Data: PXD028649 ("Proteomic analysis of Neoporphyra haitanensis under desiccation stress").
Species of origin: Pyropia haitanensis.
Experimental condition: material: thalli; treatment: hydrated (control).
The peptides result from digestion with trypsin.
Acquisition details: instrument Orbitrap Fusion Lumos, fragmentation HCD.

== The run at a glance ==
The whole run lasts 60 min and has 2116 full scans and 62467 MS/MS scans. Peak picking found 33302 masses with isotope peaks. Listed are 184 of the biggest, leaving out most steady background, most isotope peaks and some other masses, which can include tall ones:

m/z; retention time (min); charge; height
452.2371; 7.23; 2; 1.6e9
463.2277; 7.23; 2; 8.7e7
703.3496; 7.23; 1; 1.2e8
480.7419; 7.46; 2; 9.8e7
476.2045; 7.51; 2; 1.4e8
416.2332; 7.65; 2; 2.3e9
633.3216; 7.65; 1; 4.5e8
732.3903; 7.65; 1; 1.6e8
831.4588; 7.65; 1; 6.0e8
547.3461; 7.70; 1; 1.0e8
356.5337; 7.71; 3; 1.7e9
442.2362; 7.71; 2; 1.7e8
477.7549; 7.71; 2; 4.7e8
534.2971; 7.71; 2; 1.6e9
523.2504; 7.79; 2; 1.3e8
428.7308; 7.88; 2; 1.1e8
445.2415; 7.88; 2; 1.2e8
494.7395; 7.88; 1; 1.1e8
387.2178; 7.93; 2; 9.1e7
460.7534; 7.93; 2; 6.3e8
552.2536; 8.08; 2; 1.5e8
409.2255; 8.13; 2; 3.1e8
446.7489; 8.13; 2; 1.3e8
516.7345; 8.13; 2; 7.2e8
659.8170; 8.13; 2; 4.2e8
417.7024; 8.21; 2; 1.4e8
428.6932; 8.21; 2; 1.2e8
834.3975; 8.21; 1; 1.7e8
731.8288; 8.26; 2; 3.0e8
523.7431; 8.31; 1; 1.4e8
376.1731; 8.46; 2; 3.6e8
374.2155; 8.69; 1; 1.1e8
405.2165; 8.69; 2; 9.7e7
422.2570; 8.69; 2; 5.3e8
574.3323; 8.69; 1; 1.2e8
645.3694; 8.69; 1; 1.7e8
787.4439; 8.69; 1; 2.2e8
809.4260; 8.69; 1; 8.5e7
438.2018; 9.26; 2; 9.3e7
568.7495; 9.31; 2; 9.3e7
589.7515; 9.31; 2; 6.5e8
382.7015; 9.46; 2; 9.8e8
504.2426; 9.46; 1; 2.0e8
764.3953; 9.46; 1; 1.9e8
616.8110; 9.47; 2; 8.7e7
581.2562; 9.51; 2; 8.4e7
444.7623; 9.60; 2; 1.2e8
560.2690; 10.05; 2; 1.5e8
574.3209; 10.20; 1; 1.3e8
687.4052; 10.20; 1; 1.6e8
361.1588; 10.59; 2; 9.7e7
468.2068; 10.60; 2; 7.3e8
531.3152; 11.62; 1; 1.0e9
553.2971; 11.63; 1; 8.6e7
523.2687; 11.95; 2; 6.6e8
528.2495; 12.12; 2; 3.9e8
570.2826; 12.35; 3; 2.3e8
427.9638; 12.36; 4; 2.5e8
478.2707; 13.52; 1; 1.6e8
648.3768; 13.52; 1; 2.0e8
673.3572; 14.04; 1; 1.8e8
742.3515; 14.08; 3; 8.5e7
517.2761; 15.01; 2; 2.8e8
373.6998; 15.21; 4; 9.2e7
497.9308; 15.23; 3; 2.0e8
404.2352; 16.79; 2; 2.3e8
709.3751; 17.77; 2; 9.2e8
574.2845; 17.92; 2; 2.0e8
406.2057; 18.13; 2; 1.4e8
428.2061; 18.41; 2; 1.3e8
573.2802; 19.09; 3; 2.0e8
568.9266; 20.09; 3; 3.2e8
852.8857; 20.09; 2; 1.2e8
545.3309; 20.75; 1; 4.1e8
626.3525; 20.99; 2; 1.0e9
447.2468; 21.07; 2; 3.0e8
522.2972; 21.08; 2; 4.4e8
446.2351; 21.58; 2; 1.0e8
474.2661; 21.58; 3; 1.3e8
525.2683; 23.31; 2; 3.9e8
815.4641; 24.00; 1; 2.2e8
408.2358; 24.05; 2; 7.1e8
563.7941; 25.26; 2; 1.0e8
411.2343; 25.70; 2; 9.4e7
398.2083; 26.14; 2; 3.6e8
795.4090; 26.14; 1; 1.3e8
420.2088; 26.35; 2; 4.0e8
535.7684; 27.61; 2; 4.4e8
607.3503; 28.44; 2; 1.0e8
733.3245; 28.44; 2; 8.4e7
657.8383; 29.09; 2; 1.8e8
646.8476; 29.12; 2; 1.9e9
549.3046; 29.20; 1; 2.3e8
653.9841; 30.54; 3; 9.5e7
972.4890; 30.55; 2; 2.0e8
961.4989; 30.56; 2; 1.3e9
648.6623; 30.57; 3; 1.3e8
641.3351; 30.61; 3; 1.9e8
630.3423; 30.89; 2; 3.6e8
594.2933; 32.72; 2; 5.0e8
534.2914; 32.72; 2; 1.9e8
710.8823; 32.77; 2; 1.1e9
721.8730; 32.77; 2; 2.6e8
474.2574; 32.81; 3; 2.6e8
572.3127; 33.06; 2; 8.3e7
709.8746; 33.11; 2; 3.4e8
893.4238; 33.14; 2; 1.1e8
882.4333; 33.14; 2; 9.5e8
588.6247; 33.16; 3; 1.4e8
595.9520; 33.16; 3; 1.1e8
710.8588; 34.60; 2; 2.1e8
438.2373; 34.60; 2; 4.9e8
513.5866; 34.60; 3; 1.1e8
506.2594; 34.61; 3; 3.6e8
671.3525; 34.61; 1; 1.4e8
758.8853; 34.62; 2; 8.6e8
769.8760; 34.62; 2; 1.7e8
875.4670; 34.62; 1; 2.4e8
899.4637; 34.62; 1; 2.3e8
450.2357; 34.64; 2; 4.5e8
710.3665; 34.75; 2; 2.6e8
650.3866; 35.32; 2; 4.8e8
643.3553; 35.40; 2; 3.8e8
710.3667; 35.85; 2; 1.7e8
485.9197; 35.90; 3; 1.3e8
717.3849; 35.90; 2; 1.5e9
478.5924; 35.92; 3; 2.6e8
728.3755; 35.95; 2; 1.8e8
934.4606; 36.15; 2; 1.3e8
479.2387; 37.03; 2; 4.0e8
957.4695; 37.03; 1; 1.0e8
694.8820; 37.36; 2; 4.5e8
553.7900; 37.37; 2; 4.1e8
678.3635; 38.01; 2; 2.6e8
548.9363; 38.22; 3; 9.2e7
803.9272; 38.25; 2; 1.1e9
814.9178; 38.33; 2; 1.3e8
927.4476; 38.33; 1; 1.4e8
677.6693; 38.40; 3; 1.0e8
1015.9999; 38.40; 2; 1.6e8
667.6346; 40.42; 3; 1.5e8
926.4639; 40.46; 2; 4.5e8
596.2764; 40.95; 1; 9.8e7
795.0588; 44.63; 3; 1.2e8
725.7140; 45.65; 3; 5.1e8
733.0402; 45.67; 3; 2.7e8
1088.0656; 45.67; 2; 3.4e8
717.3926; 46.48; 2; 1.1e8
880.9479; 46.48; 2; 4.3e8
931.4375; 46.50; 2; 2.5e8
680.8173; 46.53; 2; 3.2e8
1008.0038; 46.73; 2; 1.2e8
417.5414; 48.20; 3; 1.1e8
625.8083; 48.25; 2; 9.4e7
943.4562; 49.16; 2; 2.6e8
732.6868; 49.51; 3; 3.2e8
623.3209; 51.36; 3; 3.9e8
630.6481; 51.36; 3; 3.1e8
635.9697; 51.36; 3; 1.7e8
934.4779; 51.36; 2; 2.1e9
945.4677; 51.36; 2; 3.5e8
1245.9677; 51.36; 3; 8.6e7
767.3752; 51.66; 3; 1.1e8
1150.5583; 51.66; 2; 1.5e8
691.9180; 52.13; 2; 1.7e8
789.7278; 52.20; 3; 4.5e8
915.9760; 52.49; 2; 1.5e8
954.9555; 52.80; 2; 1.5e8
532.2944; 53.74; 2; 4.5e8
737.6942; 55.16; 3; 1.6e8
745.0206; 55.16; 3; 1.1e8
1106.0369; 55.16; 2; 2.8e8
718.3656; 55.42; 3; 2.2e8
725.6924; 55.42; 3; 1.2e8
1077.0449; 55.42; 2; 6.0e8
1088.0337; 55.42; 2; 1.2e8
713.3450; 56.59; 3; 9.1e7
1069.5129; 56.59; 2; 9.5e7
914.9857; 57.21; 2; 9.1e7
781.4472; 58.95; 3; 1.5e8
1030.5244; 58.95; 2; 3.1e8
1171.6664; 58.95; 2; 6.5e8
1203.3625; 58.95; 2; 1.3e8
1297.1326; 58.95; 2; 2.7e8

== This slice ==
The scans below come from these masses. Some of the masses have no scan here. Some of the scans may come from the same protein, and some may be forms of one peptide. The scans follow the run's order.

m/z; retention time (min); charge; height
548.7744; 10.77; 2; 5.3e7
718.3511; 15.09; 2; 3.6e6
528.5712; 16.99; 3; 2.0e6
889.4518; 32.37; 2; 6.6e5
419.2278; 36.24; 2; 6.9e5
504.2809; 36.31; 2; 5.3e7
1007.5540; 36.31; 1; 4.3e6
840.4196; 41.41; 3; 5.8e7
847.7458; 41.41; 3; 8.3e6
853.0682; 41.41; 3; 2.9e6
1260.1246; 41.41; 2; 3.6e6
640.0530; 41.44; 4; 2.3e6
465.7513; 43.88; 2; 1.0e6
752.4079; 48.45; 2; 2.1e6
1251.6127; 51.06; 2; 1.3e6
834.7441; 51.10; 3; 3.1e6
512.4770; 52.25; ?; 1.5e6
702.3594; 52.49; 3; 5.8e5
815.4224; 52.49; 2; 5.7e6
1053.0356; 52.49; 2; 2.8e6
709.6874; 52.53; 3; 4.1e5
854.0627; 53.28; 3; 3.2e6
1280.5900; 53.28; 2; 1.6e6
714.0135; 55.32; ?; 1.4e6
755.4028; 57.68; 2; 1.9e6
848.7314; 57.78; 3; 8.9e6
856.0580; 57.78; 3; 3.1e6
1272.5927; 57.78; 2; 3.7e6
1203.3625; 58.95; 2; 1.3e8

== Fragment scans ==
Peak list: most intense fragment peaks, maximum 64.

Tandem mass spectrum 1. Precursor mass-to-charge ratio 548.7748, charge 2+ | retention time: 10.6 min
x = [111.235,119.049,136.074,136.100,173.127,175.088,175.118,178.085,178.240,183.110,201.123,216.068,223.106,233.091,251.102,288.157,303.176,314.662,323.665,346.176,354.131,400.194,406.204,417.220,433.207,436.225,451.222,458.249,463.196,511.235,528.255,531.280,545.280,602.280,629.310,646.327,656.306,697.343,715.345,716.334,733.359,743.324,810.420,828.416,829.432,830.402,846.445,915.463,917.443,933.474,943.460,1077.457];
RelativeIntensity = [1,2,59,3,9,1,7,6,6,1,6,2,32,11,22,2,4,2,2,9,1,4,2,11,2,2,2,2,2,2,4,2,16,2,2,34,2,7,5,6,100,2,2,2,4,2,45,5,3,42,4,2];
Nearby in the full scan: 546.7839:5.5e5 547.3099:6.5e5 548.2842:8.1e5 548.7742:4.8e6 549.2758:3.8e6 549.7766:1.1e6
Putative peptide: YSLSTQNQR
Confidence: 99%
Could also be: -
Source protein: Phycobilisome rod-core linker polypeptide cpcG (cpcG, Q1XDC2, Pyropia yezoensis)
Assignments: 136.074 Y immonium | 173.127 SL-28 internal | 175.118 y1 | 201.123 SL internal | 223.106 a2 | 233.091 b2-18 | 251.102 b2 | 288.157 SLS internal | 303.176 y2 | 314.662 y5-18^2 | 323.665 y5^2 | 346.176 b3-18 | 400.194 y3-17 | 417.220 y3 | 433.207 b4-18 | 451.222 b4 | 528.255 y4-17 | 545.280 y4 | 629.310 y5-17 | 646.327 y5 | 715.345 y6-18 | 716.334 y6-17 | 733.359 y6 | 846.445 y7 | 915.463 y8-18 | 933.474 y8

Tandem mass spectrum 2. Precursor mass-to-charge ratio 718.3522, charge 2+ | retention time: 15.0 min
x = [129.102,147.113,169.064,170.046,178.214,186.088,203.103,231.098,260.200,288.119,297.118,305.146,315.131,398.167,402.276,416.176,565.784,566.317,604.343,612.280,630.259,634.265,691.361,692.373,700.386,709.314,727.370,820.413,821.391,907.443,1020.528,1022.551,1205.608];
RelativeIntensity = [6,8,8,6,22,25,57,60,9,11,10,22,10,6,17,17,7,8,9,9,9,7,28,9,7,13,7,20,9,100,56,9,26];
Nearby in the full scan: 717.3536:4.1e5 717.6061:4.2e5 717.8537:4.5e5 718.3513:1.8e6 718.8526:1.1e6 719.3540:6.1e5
Putative peptide: TEGQLSESSDAALK
Confidence: 99%
Could also be: -
Source protein: Uncharacterized protein (I4F81_010842, A0ACC3CDJ7, Pyropia yezoensis)
Assignments: 129.102 y1-18 | 147.113 y1 | 186.088 GQ internal | 203.103 a2 | 231.098 b2 | 260.200 y2 | 288.119 b3 | 315.131 EGQ internal | 398.167 b4-18 | 402.276 y4 | 416.176 b4 | 565.784 y11-18^2 | 604.343 y6 | 691.361 y7 | 820.413 y8 | 907.443 y9 | 1020.528 y10 | 1205.608 y12

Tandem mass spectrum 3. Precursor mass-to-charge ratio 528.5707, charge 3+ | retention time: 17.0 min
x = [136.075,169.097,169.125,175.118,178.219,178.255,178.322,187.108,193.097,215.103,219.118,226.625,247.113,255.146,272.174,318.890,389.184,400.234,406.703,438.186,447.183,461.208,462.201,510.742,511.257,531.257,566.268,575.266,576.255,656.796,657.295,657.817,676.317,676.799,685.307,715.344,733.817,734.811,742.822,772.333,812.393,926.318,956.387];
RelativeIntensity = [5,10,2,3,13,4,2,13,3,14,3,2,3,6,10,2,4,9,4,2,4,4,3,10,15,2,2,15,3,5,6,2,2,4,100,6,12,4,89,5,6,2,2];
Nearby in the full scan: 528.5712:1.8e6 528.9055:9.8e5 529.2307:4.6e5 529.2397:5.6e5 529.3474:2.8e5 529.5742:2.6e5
Putative peptide: unassigned

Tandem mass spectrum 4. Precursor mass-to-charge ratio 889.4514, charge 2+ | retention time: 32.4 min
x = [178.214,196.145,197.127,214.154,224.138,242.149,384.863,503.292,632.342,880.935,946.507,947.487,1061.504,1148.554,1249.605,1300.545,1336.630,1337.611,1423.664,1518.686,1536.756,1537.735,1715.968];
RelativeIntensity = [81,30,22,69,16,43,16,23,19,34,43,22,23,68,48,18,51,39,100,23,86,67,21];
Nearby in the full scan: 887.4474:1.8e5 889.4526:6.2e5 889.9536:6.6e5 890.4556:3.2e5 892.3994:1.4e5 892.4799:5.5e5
Putative peptide: QILSSTSDSNLESQLR
Confidence: 99%
Could also be: -
Source protein: Phycobilisome rod-core linker polypeptide cpcG (cpcG, Q1XDC2, Pyropia yezoensis)
Assignments: 214.154 a2 | 224.138 b2-18 | 242.149 b2 | 503.292 y4 | 632.342 y5 | 880.935 parent-17^2 | 946.507 y8 | 1061.504 y9 | 1148.554 y10 | 1249.605 y11 | 1336.630 y12 | 1423.664 y13 | 1536.756 y14

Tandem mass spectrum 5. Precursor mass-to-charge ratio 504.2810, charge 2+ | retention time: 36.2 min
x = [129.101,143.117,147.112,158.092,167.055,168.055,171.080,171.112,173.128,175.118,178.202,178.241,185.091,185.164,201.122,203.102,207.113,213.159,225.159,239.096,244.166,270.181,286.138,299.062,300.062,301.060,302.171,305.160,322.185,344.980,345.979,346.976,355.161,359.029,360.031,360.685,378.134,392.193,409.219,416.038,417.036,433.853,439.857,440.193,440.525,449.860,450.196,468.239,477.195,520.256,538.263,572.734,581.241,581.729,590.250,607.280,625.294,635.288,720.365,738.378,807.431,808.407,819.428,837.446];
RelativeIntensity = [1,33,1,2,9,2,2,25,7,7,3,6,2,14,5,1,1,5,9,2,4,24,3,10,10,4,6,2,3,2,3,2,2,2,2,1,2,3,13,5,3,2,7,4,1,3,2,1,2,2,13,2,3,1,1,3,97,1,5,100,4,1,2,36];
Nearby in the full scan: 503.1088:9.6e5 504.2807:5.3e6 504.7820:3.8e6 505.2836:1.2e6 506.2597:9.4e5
Putative peptide: GLVLSESFR
Confidence: 99%
Could also be: -
Source protein: a variant or close relative of Phycobilisome rod-core linker polypeptide cpcG (cpcG, Q1XDC2, Pyropia yezoensis)
Assignments: 143.117 a2 | 158.092 y1-17 | 171.112 b2 | 173.128 LS-28 internal | 175.118 y1 | 185.164 LV-28 internal | 201.122 LS internal | 213.159 LV internal | 270.181 b3 | 305.160 y2-17 | 322.185 y2 | 360.685 y6-18^2 | 392.193 y3-17 | 409.219 y3 | 520.256 y4-18 | 538.263 y4 | 607.280 y5-18 | 625.294 y5 | 720.365 y6-18 | 738.378 y6 | 819.428 y7-18 | 837.446 y7

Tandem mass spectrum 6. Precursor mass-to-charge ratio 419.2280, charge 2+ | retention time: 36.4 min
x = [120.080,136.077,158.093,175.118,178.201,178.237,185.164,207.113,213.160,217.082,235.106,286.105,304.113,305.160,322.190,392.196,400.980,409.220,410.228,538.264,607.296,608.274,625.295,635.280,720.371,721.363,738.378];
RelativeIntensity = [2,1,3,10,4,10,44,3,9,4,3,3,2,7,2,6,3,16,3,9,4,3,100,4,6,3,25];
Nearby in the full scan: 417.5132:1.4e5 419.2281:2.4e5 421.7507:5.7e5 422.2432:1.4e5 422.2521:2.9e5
Compared with scan 5, this peptide measures about 170.11 Da lighter. The peaks in common include scan 5's y1, y2, y3, y4, y5 and y6.
Putative peptide: VLSESFR
Confidence: 99%
Could also be: -
Source protein: a variant or close relative of Phycobilisome rod-core linker polypeptide cpcG (cpcG, Q1XDC2, Pyropia yezoensis)
Assignments: 120.080 F immonium | 158.093 y1-17 | 175.118 y1 | 185.164 a2 | 207.113 SF-28 internal | 213.160 b2 | 217.082 SE internal | 235.106 SF internal | 286.105 SES-18 internal | 304.113 SES internal | 305.160 y2-17 | 322.190 y2 | 392.196 y3-17 | 409.220 y3 | 538.264 y4 | 608.274 y5-17 | 625.295 y5 | 720.371 y6-18 | 738.378 y6

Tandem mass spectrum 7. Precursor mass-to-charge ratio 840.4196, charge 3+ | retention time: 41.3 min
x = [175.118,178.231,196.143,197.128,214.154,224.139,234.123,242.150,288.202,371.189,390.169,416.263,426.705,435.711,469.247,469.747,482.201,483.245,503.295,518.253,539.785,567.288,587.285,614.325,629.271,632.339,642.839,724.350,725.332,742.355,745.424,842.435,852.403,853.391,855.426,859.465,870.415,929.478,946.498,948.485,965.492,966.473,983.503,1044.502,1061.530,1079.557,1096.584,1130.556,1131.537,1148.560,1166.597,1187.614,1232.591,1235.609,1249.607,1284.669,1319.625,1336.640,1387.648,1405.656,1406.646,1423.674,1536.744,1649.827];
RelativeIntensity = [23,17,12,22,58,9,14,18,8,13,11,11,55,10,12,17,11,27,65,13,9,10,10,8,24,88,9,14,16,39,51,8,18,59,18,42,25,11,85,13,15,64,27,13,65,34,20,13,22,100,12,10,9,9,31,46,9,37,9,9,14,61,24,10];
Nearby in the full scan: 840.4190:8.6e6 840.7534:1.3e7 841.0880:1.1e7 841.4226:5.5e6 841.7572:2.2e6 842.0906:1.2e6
Relative to scan 4, this peptide measures about 741.35 Da heavier. The peaks in common include scan 4's y4, y5, y8, y10, y11, y12, y13 and y14.
Putative peptide: QIFSEHQILSSTSDSNLESQLR
Confidence: 99%
Could also be: -
Source protein: Phycobilisome rod-core linker polypeptide cpcG (cpcG, Q1XDC2, Pyropia yezoensis)
Assignments: 175.118 y1 | 214.154 a2 | 224.139 b2-18 | 242.150 b2 | 288.202 y2 | 416.263 y3 | 426.705 b7-18^2 | 435.711 b7^2 | 482.201 SEHQ internal | 483.245 b8-18^2 | 503.295 y4 | 539.785 b9-18^2 | 587.285 b5-18 | 614.325 y5-18 | 632.339 y5 | 724.350 b6-18 | 725.332 b6-17 | 742.355 b6 | 745.424 y6 | 842.435 y7-17 | 852.403 b7-18 | 853.391 b7-17 | 859.465 y7 | 870.415 b7 | 929.478 y8-17 | 946.498 y8 | 965.492 b8-18 | 966.473 b8-17 | 983.503 b8 | 1044.502 y9-17 | 1061.530 y9 | 1079.557 b9-17 | 1096.584 b9 | 1130.556 y10-18 | 1131.537 y10-17 | 1148.560 y10 | 1166.597 b10-17 | 1232.591 y11-17 | 1249.607 y11 | 1336.640 y12 | 1405.656 y13-18 | 1406.646 y13-17 | 1423.674 y13 | 1536.744 y14 | 1649.827 y15

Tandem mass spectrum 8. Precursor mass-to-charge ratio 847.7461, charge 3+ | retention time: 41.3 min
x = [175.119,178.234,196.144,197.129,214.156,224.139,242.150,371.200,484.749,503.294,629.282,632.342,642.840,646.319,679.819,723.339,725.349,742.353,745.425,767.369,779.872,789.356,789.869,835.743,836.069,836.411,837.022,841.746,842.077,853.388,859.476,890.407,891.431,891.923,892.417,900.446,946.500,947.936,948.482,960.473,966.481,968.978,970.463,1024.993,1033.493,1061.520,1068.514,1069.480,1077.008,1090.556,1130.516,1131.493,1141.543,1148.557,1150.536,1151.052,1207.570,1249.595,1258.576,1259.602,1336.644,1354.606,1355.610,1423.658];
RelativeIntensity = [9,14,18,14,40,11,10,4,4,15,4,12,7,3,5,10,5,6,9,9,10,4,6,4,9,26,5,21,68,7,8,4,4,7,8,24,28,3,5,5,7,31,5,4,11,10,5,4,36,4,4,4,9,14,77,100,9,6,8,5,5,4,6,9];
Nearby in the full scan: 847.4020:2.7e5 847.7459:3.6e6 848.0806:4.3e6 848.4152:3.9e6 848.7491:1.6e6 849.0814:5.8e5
Putative peptide: unidentified

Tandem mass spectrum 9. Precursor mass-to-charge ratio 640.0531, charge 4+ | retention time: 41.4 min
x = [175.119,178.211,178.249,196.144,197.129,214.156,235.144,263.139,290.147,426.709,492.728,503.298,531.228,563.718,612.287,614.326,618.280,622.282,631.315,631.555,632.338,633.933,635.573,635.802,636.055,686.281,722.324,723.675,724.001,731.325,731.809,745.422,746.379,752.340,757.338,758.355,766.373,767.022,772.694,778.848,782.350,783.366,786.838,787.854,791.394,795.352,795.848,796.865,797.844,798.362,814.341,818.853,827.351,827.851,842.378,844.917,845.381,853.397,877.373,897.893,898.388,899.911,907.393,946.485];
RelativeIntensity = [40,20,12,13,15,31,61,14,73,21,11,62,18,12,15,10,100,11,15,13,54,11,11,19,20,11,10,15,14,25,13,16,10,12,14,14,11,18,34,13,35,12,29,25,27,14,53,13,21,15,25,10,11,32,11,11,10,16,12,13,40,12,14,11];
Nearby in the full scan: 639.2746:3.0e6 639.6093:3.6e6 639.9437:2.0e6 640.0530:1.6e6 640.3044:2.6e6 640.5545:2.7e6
Putative peptide: QIFSEHQILSSTSDSNLESQLR plus a calcium ion in place of two protons (+37.947 Da), site not determined
Confidence: 40%
Could also be: -
Source protein: Phycobilisome rod-core linker polypeptide cpcG (cpcG, Q1XDC2, Pyropia yezoensis), if the peptide is right
Assignments: 175.119 y1 | 214.156 a2 | 426.709 b7-18^2 | 503.298 y4 | 614.326 y5-18 | 632.338 y5 | 635.802 parent-17^4 | 636.055 parent-17^4+i | 723.675 y19^3 | 745.422 y6 | 772.694 y20^3 | 778.848 y14-18^2 | 787.854 y14^2 | 797.844 b14-17^2 | 853.397 b7-17 | 897.893 b16-18^2 | 898.388 b16-17^2 | 899.911 y16-17^2 | 946.485 y8

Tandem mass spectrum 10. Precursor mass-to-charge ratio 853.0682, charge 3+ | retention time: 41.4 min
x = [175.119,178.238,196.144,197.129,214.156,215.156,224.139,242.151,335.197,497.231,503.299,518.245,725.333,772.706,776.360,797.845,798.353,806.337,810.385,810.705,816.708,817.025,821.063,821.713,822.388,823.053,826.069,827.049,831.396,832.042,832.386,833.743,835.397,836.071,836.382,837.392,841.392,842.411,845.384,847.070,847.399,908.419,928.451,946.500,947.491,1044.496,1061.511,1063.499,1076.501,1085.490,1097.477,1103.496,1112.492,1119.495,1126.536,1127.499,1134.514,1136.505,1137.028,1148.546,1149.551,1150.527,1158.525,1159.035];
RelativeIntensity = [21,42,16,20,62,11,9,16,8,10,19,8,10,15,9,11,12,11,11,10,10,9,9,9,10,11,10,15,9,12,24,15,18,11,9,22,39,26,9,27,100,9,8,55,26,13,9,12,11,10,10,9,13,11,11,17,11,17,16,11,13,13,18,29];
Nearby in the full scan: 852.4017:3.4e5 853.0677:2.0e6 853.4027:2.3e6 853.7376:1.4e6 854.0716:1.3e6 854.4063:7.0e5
Putative peptide: QIFSEHQILSSTSDSNLESQLR with a calcium ion in place of two protons (+37.947 Da) (unlocalised)
Confidence: 40%
Could also be: -
Source protein: Phycobilisome rod-core linker polypeptide cpcG (cpcG, Q1XDC2, Pyropia yezoensis), if the peptide is right
Assignments: 175.119 y1 | 214.156 a2 | 224.139 b2-18 | 242.151 b2 | 503.299 y4 | 797.845 b14-17^2 | 798.353 b14-17^2+i | 806.337 b14^2 | 810.385 y21^3 | 847.070 parent-18^3 | 847.399 parent-17^3 | 946.500 y8 | 1044.496 y9-17 | 1061.511 y9 | 1134.514 b9 | 1148.546 y10 | 1149.551 y10+i | 1158.525 y20^2 | 1159.035 y20^2+i

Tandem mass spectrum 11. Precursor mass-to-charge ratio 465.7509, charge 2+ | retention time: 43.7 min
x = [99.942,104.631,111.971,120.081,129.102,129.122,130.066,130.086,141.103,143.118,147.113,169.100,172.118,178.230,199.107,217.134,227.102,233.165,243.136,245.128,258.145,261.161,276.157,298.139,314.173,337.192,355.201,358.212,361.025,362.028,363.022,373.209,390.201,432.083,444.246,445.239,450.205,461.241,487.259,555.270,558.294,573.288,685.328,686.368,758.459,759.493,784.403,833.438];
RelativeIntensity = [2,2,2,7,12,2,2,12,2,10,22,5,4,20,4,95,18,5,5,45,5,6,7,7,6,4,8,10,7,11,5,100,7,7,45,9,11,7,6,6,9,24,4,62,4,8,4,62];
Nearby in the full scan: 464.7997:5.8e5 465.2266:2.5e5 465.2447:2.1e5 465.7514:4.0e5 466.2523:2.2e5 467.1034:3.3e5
Putative peptide: unidentified

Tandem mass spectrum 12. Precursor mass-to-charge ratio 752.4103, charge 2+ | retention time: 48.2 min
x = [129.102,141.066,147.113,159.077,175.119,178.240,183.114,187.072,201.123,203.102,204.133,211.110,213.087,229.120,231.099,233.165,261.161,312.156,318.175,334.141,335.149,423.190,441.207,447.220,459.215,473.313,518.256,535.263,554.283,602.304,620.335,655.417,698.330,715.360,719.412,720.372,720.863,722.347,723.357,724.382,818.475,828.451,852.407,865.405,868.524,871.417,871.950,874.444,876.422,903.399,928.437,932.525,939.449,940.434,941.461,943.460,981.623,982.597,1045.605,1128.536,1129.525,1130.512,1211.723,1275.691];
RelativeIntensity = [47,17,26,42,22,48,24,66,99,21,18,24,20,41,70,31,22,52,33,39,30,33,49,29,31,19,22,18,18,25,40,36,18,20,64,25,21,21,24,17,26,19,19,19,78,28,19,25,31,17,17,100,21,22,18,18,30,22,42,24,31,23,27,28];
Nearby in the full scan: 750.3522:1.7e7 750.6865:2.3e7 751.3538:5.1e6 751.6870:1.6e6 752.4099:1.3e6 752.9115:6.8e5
Putative peptide: EVTEINVVM[Oxidation]AALAK
Confidence: 99%
Could also be: -
Source protein: Uncharacterized protein (I4F81_003210, A0ACC3BSY8, Pyropia yezoensis)
Assignments: 129.102 y1-18 | 147.113 y1 | 201.123 a2 | 211.110 b2-18 | 229.120 b2 | 312.156 b3-18 | 459.215 b4 | 473.313 y5 | 554.283 b5-18 | 620.335 y6 | 655.417 y7-64 | 719.412 y7 | 818.475 y8 | 868.524 y9-64 | 932.525 y9 | 1045.605 y10 | 1275.691 y12

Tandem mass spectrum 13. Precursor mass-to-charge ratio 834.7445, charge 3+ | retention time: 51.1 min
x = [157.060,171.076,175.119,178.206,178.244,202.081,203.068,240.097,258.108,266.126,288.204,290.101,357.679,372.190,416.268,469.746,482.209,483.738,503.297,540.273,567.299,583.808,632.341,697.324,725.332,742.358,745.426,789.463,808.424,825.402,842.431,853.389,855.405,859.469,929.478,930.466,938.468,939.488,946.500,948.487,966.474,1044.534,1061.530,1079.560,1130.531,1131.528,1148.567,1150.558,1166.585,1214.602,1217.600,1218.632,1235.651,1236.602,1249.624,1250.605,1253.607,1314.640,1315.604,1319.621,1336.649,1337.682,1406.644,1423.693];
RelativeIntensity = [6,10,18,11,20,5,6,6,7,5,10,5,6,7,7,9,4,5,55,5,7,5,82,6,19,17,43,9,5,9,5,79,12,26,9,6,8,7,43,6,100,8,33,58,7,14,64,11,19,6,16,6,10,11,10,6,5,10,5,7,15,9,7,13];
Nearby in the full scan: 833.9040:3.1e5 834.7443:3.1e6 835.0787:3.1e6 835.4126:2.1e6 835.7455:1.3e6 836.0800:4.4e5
Against scan 7, this peptide measures about 17.03 Da lighter. The peaks in common include that scan's y6, y7, y8, y9, y10, y11, y12 and y13. Moved by the same mass: that scan's b6 to 725.332, b7 to 853.389, b8 to 966.474, b9 to 1079.560.
Putative peptide: [Gln->pyro-Glu]-QIFSEHQILSSTSDSNLESQLR
Confidence: 99%
Could also be: -
Source protein: Phycobilisome rod-core linker polypeptide cpcG (cpcG, Q1XDC2, Pyropia yezoensis)
Assignments: 175.119 y1 | 203.068 SD internal | 266.126 HQ internal | 288.204 y2 | 290.101 SDS internal | 372.190 b3 | 416.268 y3 | 483.738 b8^2 | 503.297 y4 | 540.273 b9^2 | 583.808 b10^2 | 632.341 y5 | 725.332 b6 | 745.426 y6 | 842.431 y7-17 | 853.389 b7 | 859.469 y7 | 929.478 y8-17 | 946.500 y8 | 966.474 b8 | 1061.530 y9 | 1079.560 b9 | 1130.531 y10-18 | 1131.528 y10-17 | 1148.567 y10 | 1166.585 b10 | 1236.602 b11-17 | 1249.624 y11 | 1253.607 b11 | 1319.621 y12-17 | 1336.649 y12 | 1406.644 y13-17 | 1423.693 y13

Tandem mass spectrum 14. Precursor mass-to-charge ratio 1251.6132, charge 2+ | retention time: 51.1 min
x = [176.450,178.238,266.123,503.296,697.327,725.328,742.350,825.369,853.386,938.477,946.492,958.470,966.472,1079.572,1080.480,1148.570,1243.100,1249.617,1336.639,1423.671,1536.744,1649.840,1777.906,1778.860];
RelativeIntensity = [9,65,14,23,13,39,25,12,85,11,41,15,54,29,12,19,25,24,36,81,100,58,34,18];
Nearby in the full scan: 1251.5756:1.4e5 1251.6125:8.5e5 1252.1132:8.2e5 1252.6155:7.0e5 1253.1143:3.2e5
Same neutral mass as scan 13, at another charge and at about the same time. The peaks in common include scan 13's b6, b7, b8, y4, y8, y11, y12 and y13.
Putative peptide: [Gln->pyro-Glu]-QIFSEHQILSSTSDSNLESQLR
Confidence: 90%
Could also be: -
Source protein: Phycobilisome rod-core linker polypeptide cpcG (cpcG, Q1XDC2, Pyropia yezoensis)
Assignments: 503.296 y4 | 725.328 b6 | 853.386 b7 | 938.477 a8 | 946.492 y8 | 966.472 b8 | 1243.100 parent-17^2 | 1249.617 y11 | 1336.639 y12 | 1423.671 y13 | 1536.744 y14 | 1649.840 y15 | 1777.906 y16

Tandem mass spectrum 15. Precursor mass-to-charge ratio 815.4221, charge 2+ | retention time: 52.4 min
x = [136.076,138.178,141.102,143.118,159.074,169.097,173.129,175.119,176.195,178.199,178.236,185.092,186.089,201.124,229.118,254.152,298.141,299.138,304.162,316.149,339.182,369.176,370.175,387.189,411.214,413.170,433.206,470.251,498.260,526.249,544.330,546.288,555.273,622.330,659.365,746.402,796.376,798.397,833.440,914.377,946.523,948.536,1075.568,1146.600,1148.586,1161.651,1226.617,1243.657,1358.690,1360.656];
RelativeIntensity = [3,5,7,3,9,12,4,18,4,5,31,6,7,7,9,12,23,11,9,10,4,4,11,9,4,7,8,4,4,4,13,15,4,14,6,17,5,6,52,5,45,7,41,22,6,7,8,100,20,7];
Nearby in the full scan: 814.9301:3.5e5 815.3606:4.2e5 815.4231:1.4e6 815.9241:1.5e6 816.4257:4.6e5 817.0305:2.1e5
Putative peptide: ASIDPAELSSIIEER
Confidence: 99%
Could also be: -
Source protein: Uncharacterized protein (I4F81_010842, A0ACC3CDJ7, Pyropia yezoensis)
Assignments: 141.102 PA-28 internal | 159.074 b2 | 169.097 PA internal | 173.129 SI-28 internal | 175.119 y1 | 201.124 SI internal | 229.118 ID internal | 254.152 b3-18 | 298.141 PAE internal | 304.162 y2 | 316.149 SID internal | 369.176 b4-18 | 387.189 b4 | 413.170 DPAE internal | 433.206 y3 | 546.288 y4 | 555.273 b6 | 622.330 y11^2 | 659.365 y5 | 746.402 y6 | 833.440 y7 | 946.523 y8 | 1075.568 y9 | 1146.600 y10 | 1226.617 y11-17 | 1243.657 y11 | 1358.690 y12

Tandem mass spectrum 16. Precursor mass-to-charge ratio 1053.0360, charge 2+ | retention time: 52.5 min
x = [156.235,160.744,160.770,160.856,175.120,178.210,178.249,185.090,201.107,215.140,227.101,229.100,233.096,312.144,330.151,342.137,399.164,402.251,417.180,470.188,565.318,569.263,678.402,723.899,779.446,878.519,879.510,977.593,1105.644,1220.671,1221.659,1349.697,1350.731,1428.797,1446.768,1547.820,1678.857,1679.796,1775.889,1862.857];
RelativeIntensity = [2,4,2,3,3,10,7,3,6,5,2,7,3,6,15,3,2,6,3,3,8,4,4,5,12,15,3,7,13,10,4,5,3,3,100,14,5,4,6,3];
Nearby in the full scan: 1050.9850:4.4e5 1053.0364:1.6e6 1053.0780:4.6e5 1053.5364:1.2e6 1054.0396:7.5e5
Putative peptide: ELSPMTPEDQVVTLYAGVR
Confidence: 99%
Could also be: -
Source protein: Uncharacterized protein (I4F81_010842, A0ACC3CDJ7, Pyropia yezoensis)
Assignments: 175.120 y1 | 201.107 PM-28 internal | 215.140 a2 | 229.100 PM internal | 233.096 MT internal | 330.151 PMT internal | 402.251 y4 | 417.180 SPMT internal | 470.188 PEDQ internal | 565.318 y5 | 569.263 PEDQV internal | 678.402 y6 | 723.899 y13^2 | 779.446 y7 | 878.519 y8 | 977.593 y9 | 1105.644 y10 | 1220.671 y11 | 1349.697 y12 | 1446.768 y13 | 1547.820 y14 | 1678.857 y15 | 1775.889 y16

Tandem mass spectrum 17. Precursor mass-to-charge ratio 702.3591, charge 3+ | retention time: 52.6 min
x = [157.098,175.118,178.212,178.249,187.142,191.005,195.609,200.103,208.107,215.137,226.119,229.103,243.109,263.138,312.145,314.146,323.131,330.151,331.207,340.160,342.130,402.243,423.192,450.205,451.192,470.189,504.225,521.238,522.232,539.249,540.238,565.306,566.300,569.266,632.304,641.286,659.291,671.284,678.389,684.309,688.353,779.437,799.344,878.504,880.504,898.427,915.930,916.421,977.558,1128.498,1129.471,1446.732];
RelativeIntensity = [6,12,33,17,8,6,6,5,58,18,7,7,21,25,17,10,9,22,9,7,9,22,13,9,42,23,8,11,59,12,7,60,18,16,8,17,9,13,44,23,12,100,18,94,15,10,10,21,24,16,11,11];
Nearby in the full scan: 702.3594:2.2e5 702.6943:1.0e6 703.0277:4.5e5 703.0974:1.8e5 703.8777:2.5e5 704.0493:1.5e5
The same neutral mass as scan 16, in a different charge state and at about the same time. Recurring here: scan 16's y1, y4, y5, y6, y7 and y8.
Putative peptide: ELSPMTPEDQVVTLYAGVR
Confidence: 99%
Could also be: -
Source protein: Uncharacterized protein (I4F81_010842, A0ACC3CDJ7, Pyropia yezoensis)
Assignments: 175.118 y1 | 215.137 a2 | 331.207 y3 | 342.130 PED internal | 402.243 y4 | 470.189 PEDQ internal | 565.306 y5 | 641.286 b6-18 | 678.389 y6 | 779.437 y7 | 878.504 y8

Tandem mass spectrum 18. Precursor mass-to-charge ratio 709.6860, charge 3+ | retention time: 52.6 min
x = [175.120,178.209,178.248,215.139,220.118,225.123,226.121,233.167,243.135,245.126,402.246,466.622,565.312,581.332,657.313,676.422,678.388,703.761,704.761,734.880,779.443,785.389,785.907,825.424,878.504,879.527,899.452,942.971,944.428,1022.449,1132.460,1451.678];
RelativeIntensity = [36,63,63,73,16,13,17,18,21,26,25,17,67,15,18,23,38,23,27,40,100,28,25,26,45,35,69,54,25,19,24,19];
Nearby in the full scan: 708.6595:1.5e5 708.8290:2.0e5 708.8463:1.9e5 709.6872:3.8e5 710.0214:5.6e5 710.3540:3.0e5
Compared with scan 16, the neutral mass is about 21.98 Da heavier. Shared peaks include that scan's y1, y4, y5, y6, y7 and y8. Moved by the same mass, divided by the ion's charge: scan 16's y13^2 to 734.880.
Putative peptide: ELSPMTPEDQVVTLYAGVR with a sodium ion in place of a proton (+21.982 Da) (unlocalised)
Confidence: 90%
Could also be: -
Source protein: Uncharacterized protein (I4F81_010842, A0ACC3CDJ7, Pyropia yezoensis)
Assignments: 175.120 y1 | 215.139 a2 | 225.123 b2-18 | 243.135 b2 | 402.246 y4 | 565.312 y5 | 678.388 y6 | 734.880 y13^2 | 779.443 y7 | 785.389 y14^2 | 878.504 y8 | 899.452 y16^2 | 942.971 y17^2 | 1132.460 b10-18

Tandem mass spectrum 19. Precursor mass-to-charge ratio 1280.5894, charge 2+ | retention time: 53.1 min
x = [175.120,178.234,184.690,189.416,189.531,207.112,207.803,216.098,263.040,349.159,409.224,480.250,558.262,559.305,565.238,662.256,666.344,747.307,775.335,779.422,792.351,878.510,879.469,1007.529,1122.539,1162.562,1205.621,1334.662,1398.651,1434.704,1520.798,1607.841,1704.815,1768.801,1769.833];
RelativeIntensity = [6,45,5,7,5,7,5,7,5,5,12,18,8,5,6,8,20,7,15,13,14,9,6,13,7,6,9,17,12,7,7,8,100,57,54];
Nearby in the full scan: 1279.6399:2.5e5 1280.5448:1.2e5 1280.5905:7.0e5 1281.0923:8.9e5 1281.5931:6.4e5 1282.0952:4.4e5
Putative peptide: AYNTDNLPSSVEM[Oxidation]DEVIWAAYR
Confidence: 90%
Could also be: -
Source protein: a variant or close relative of Phycobilisome rod-core linker polypeptide cpcG (cpcG, Q1XDC2, Pyropia yezoensis)
Assignments: 175.120 y1 | 207.112 a2 | 409.224 y3 | 480.250 y4 | 666.344 y5 | 775.335 b7-17 | 779.422 y6 | 792.351 b7 | 1007.529 y8 | 1122.539 y9 | 1398.651 y11 | 1704.815 y15-64 | 1768.801 y15

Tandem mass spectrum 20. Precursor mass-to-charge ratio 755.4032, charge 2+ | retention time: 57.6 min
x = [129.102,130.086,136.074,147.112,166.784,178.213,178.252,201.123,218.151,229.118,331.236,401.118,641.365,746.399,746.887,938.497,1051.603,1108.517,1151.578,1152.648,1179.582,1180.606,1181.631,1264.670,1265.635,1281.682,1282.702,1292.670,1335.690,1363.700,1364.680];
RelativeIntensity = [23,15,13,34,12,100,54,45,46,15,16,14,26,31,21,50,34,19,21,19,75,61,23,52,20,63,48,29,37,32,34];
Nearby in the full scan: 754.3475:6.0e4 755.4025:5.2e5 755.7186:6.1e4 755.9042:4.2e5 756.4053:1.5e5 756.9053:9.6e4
Putative peptide: unassigned

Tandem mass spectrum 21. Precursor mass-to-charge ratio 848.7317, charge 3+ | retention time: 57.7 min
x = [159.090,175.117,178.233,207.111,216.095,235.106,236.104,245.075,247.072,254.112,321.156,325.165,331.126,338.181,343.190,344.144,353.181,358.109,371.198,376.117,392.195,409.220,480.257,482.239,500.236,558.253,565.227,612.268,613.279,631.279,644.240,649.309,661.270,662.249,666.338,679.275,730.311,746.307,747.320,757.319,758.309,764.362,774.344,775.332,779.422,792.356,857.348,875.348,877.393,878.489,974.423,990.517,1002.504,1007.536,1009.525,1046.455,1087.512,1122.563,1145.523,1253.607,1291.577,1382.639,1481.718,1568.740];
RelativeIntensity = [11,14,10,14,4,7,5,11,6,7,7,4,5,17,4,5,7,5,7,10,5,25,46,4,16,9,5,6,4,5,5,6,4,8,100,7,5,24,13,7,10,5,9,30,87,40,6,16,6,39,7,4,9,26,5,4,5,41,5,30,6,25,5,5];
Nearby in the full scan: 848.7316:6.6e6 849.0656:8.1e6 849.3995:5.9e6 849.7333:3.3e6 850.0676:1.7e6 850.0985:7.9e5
Against scan 19, this peptide measures about 15.99 Da lighter. Shared peaks include scan 19's b7, y1, y3, y4, y5, y6, y8 and y9. Moved by the same mass: scan 19's y11 to 1382.639.
Putative peptide: AYNTDNLPSSVEMDEVIWAAYR
Confidence: 99%
Could also be: -
Source protein: a variant or close relative of Phycobilisome rod-core linker polypeptide cpcG (cpcG, Q1XDC2, Pyropia yezoensis)
Assignments: 159.090 W immonium | 175.117 y1 | 207.111 a2 | 235.106 b2 | 245.075 DE internal | 321.156 a3 | 331.126 NTD internal | 338.181 y2 | 344.144 DEV internal | 358.109 EMD-18 internal | 376.117 EMD internal | 392.195 y3-17 | 409.220 y3 | 480.257 y4 | 500.236 PSSVE internal | 565.227 b5 | 631.279 PSSVEM internal | 649.309 y5-17 | 661.270 b6-18 | 662.249 b6-17 | 666.338 y5 | 679.275 b6 | 764.362 a7 | 774.344 b7-18 | 775.332 b7-17 | 779.422 y6 | 792.356 b7 | 878.489 y7 | 990.517 y8-17 | 1007.536 y8 | 1046.455 b10-17 | 1122.563 y9 | 1145.523 b11-17 | 1253.607 y10 | 1291.577 b12 | 1382.639 y11 | 1481.718 y12 | 1568.740 y13

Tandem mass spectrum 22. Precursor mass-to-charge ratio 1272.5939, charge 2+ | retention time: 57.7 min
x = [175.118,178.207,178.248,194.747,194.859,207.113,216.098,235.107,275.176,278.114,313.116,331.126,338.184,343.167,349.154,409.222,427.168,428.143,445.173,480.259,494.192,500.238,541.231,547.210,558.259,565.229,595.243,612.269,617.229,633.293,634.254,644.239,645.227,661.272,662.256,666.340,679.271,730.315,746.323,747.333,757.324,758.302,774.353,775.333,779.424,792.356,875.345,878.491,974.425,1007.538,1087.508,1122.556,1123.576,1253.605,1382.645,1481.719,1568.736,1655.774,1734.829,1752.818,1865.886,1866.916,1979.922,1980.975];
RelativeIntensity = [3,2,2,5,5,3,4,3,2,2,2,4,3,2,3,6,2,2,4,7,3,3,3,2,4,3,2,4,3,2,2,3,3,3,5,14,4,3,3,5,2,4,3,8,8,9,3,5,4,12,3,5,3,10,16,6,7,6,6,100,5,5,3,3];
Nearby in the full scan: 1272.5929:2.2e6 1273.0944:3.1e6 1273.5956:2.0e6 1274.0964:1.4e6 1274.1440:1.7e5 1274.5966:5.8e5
The same neutral mass as scan 21, in a different charge state and at about the same time. Shared peaks include that scan's y6, y7, y8, y9, y10, y11, y12 and y13.
Putative peptide: AYNTDNLPSSVEMDEVIWAAYR
Confidence: 99%
Could also be: -
Source protein: a variant or close relative of Phycobilisome rod-core linker polypeptide cpcG (cpcG, Q1XDC2, Pyropia yezoensis)
Assignments: 175.118 y1 | 207.113 a2 | 216.098 NT internal | 235.107 b2 | 278.114 YN internal | 313.116 NTD-18 internal | 331.126 NTD internal | 338.184 y2 | 349.154 b3 | 409.222 y3 | 445.173 NTDN internal | 480.259 y4 | 494.192 YNTD internal | 500.238 PSSVE internal | 547.210 b5-18 | 565.229 b5 | 666.340 y5 | 679.271 b6 | 774.353 b7-18 | 775.333 b7-17 | 779.424 y6 | 792.356 b7 | 878.491 y7 | 1007.538 y8 | 1122.556 y9 | 1253.605 y10 | 1382.645 y11 | 1481.719 y12 | 1568.736 y13 | 1655.774 y14 | 1734.829 y15-18 | 1752.818 y15

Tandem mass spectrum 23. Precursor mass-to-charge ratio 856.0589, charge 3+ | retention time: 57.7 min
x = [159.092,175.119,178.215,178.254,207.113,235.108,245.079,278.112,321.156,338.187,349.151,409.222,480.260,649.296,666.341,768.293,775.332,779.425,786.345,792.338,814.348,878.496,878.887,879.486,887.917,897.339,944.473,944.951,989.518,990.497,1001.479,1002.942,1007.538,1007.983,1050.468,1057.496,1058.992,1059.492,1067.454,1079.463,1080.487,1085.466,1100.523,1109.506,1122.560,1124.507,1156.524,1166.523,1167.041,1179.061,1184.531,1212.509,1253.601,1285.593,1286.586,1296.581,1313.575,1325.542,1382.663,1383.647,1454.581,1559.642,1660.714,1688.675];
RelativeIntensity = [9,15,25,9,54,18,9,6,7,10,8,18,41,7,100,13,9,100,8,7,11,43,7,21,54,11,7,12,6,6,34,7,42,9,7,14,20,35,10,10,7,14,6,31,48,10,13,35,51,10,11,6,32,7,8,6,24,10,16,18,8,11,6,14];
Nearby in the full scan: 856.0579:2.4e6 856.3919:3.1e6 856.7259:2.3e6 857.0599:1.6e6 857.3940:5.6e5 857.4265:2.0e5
Putative peptide: unassigned

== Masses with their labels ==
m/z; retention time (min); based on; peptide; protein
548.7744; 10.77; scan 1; YSLSTQNQR; cpcG
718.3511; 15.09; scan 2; TEGQLSESSDAALK; Uncharacterized protein (A0ACC3CDJ7)
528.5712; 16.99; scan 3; not assigned; -
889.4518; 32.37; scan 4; QILSSTSDSNLESQLR; cpcG
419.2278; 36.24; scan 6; VLSESFR; a variant or close relative of cpcG
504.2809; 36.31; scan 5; GLVLSESFR; a variant or close relative of cpcG
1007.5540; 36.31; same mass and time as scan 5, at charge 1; GLVLSESFR; a variant or close relative of cpcG
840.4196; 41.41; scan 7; QIFSEHQILSSTSDSNLESQLR; cpcG
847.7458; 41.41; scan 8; not assigned; -
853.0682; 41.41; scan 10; QIFSEHQILSSTSDSNLESQLR with a calcium ion in place of two protons (+37.947 Da); the site is not settled (only a guess); cpcG, if the peptide is right
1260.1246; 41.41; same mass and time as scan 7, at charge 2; QIFSEHQILSSTSDSNLESQLR; cpcG
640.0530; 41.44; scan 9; QIFSEHQILSSTSDSNLESQLR plus a calcium ion in place of two protons (+37.947 Da), site not determined (only a guess); cpcG, if the peptide is right
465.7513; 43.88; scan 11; not assigned; -
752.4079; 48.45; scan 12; EVTEINVVM[Oxidation]AALAK; Uncharacterized protein (A0ACC3BSY8)
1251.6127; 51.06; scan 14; [Gln->pyro-Glu]-QIFSEHQILSSTSDSNLESQLR; cpcG
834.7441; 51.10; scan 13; [Gln->pyro-Glu]-QIFSEHQILSSTSDSNLESQLR; cpcG
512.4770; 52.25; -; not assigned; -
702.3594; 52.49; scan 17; ELSPMTPEDQVVTLYAGVR; Uncharacterized protein (A0ACC3CDJ7)
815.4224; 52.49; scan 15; ASIDPAELSSIIEER; Uncharacterized protein (A0ACC3CDJ7)
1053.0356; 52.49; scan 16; ELSPMTPEDQVVTLYAGVR; Uncharacterized protein (A0ACC3CDJ7)
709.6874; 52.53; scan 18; ELSPMTPEDQVVTLYAGVR with a sodium ion in place of a proton (+21.982 Da); the site is not settled; Uncharacterized protein (A0ACC3CDJ7)
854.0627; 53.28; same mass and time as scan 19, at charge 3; AYNTDNLPSSVEM[Oxidation]DEVIWAAYR; a variant or close relative of cpcG
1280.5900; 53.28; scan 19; AYNTDNLPSSVEM[Oxidation]DEVIWAAYR; a variant or close relative of cpcG
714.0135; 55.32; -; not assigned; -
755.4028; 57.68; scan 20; not assigned; -
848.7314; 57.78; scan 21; AYNTDNLPSSVEMDEVIWAAYR; a variant or close relative of cpcG
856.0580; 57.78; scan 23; not assigned; -
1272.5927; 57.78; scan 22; AYNTDNLPSSVEMDEVIWAAYR; a variant or close relative of cpcG
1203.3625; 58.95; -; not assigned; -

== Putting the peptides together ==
- Scans 1, 4, 5, 6, 7, 13, 14, 19, 21 and 22: 6 peptides of Phycobilisome rod-core linker polypeptide cpcG (cpcG, Q1XDC2, Pyropia yezoensis) or of its close relatives. Scans 9 and 10 may belong here too.
- Scans 2, 15, 16, 17 and 18: 3 peptides of Uncharacterized protein (I4F81_010842, A0ACC3CDJ7, Pyropia yezoensis). These scans cover residues 42-56, 473-491 and 526-539 of its 553 residues.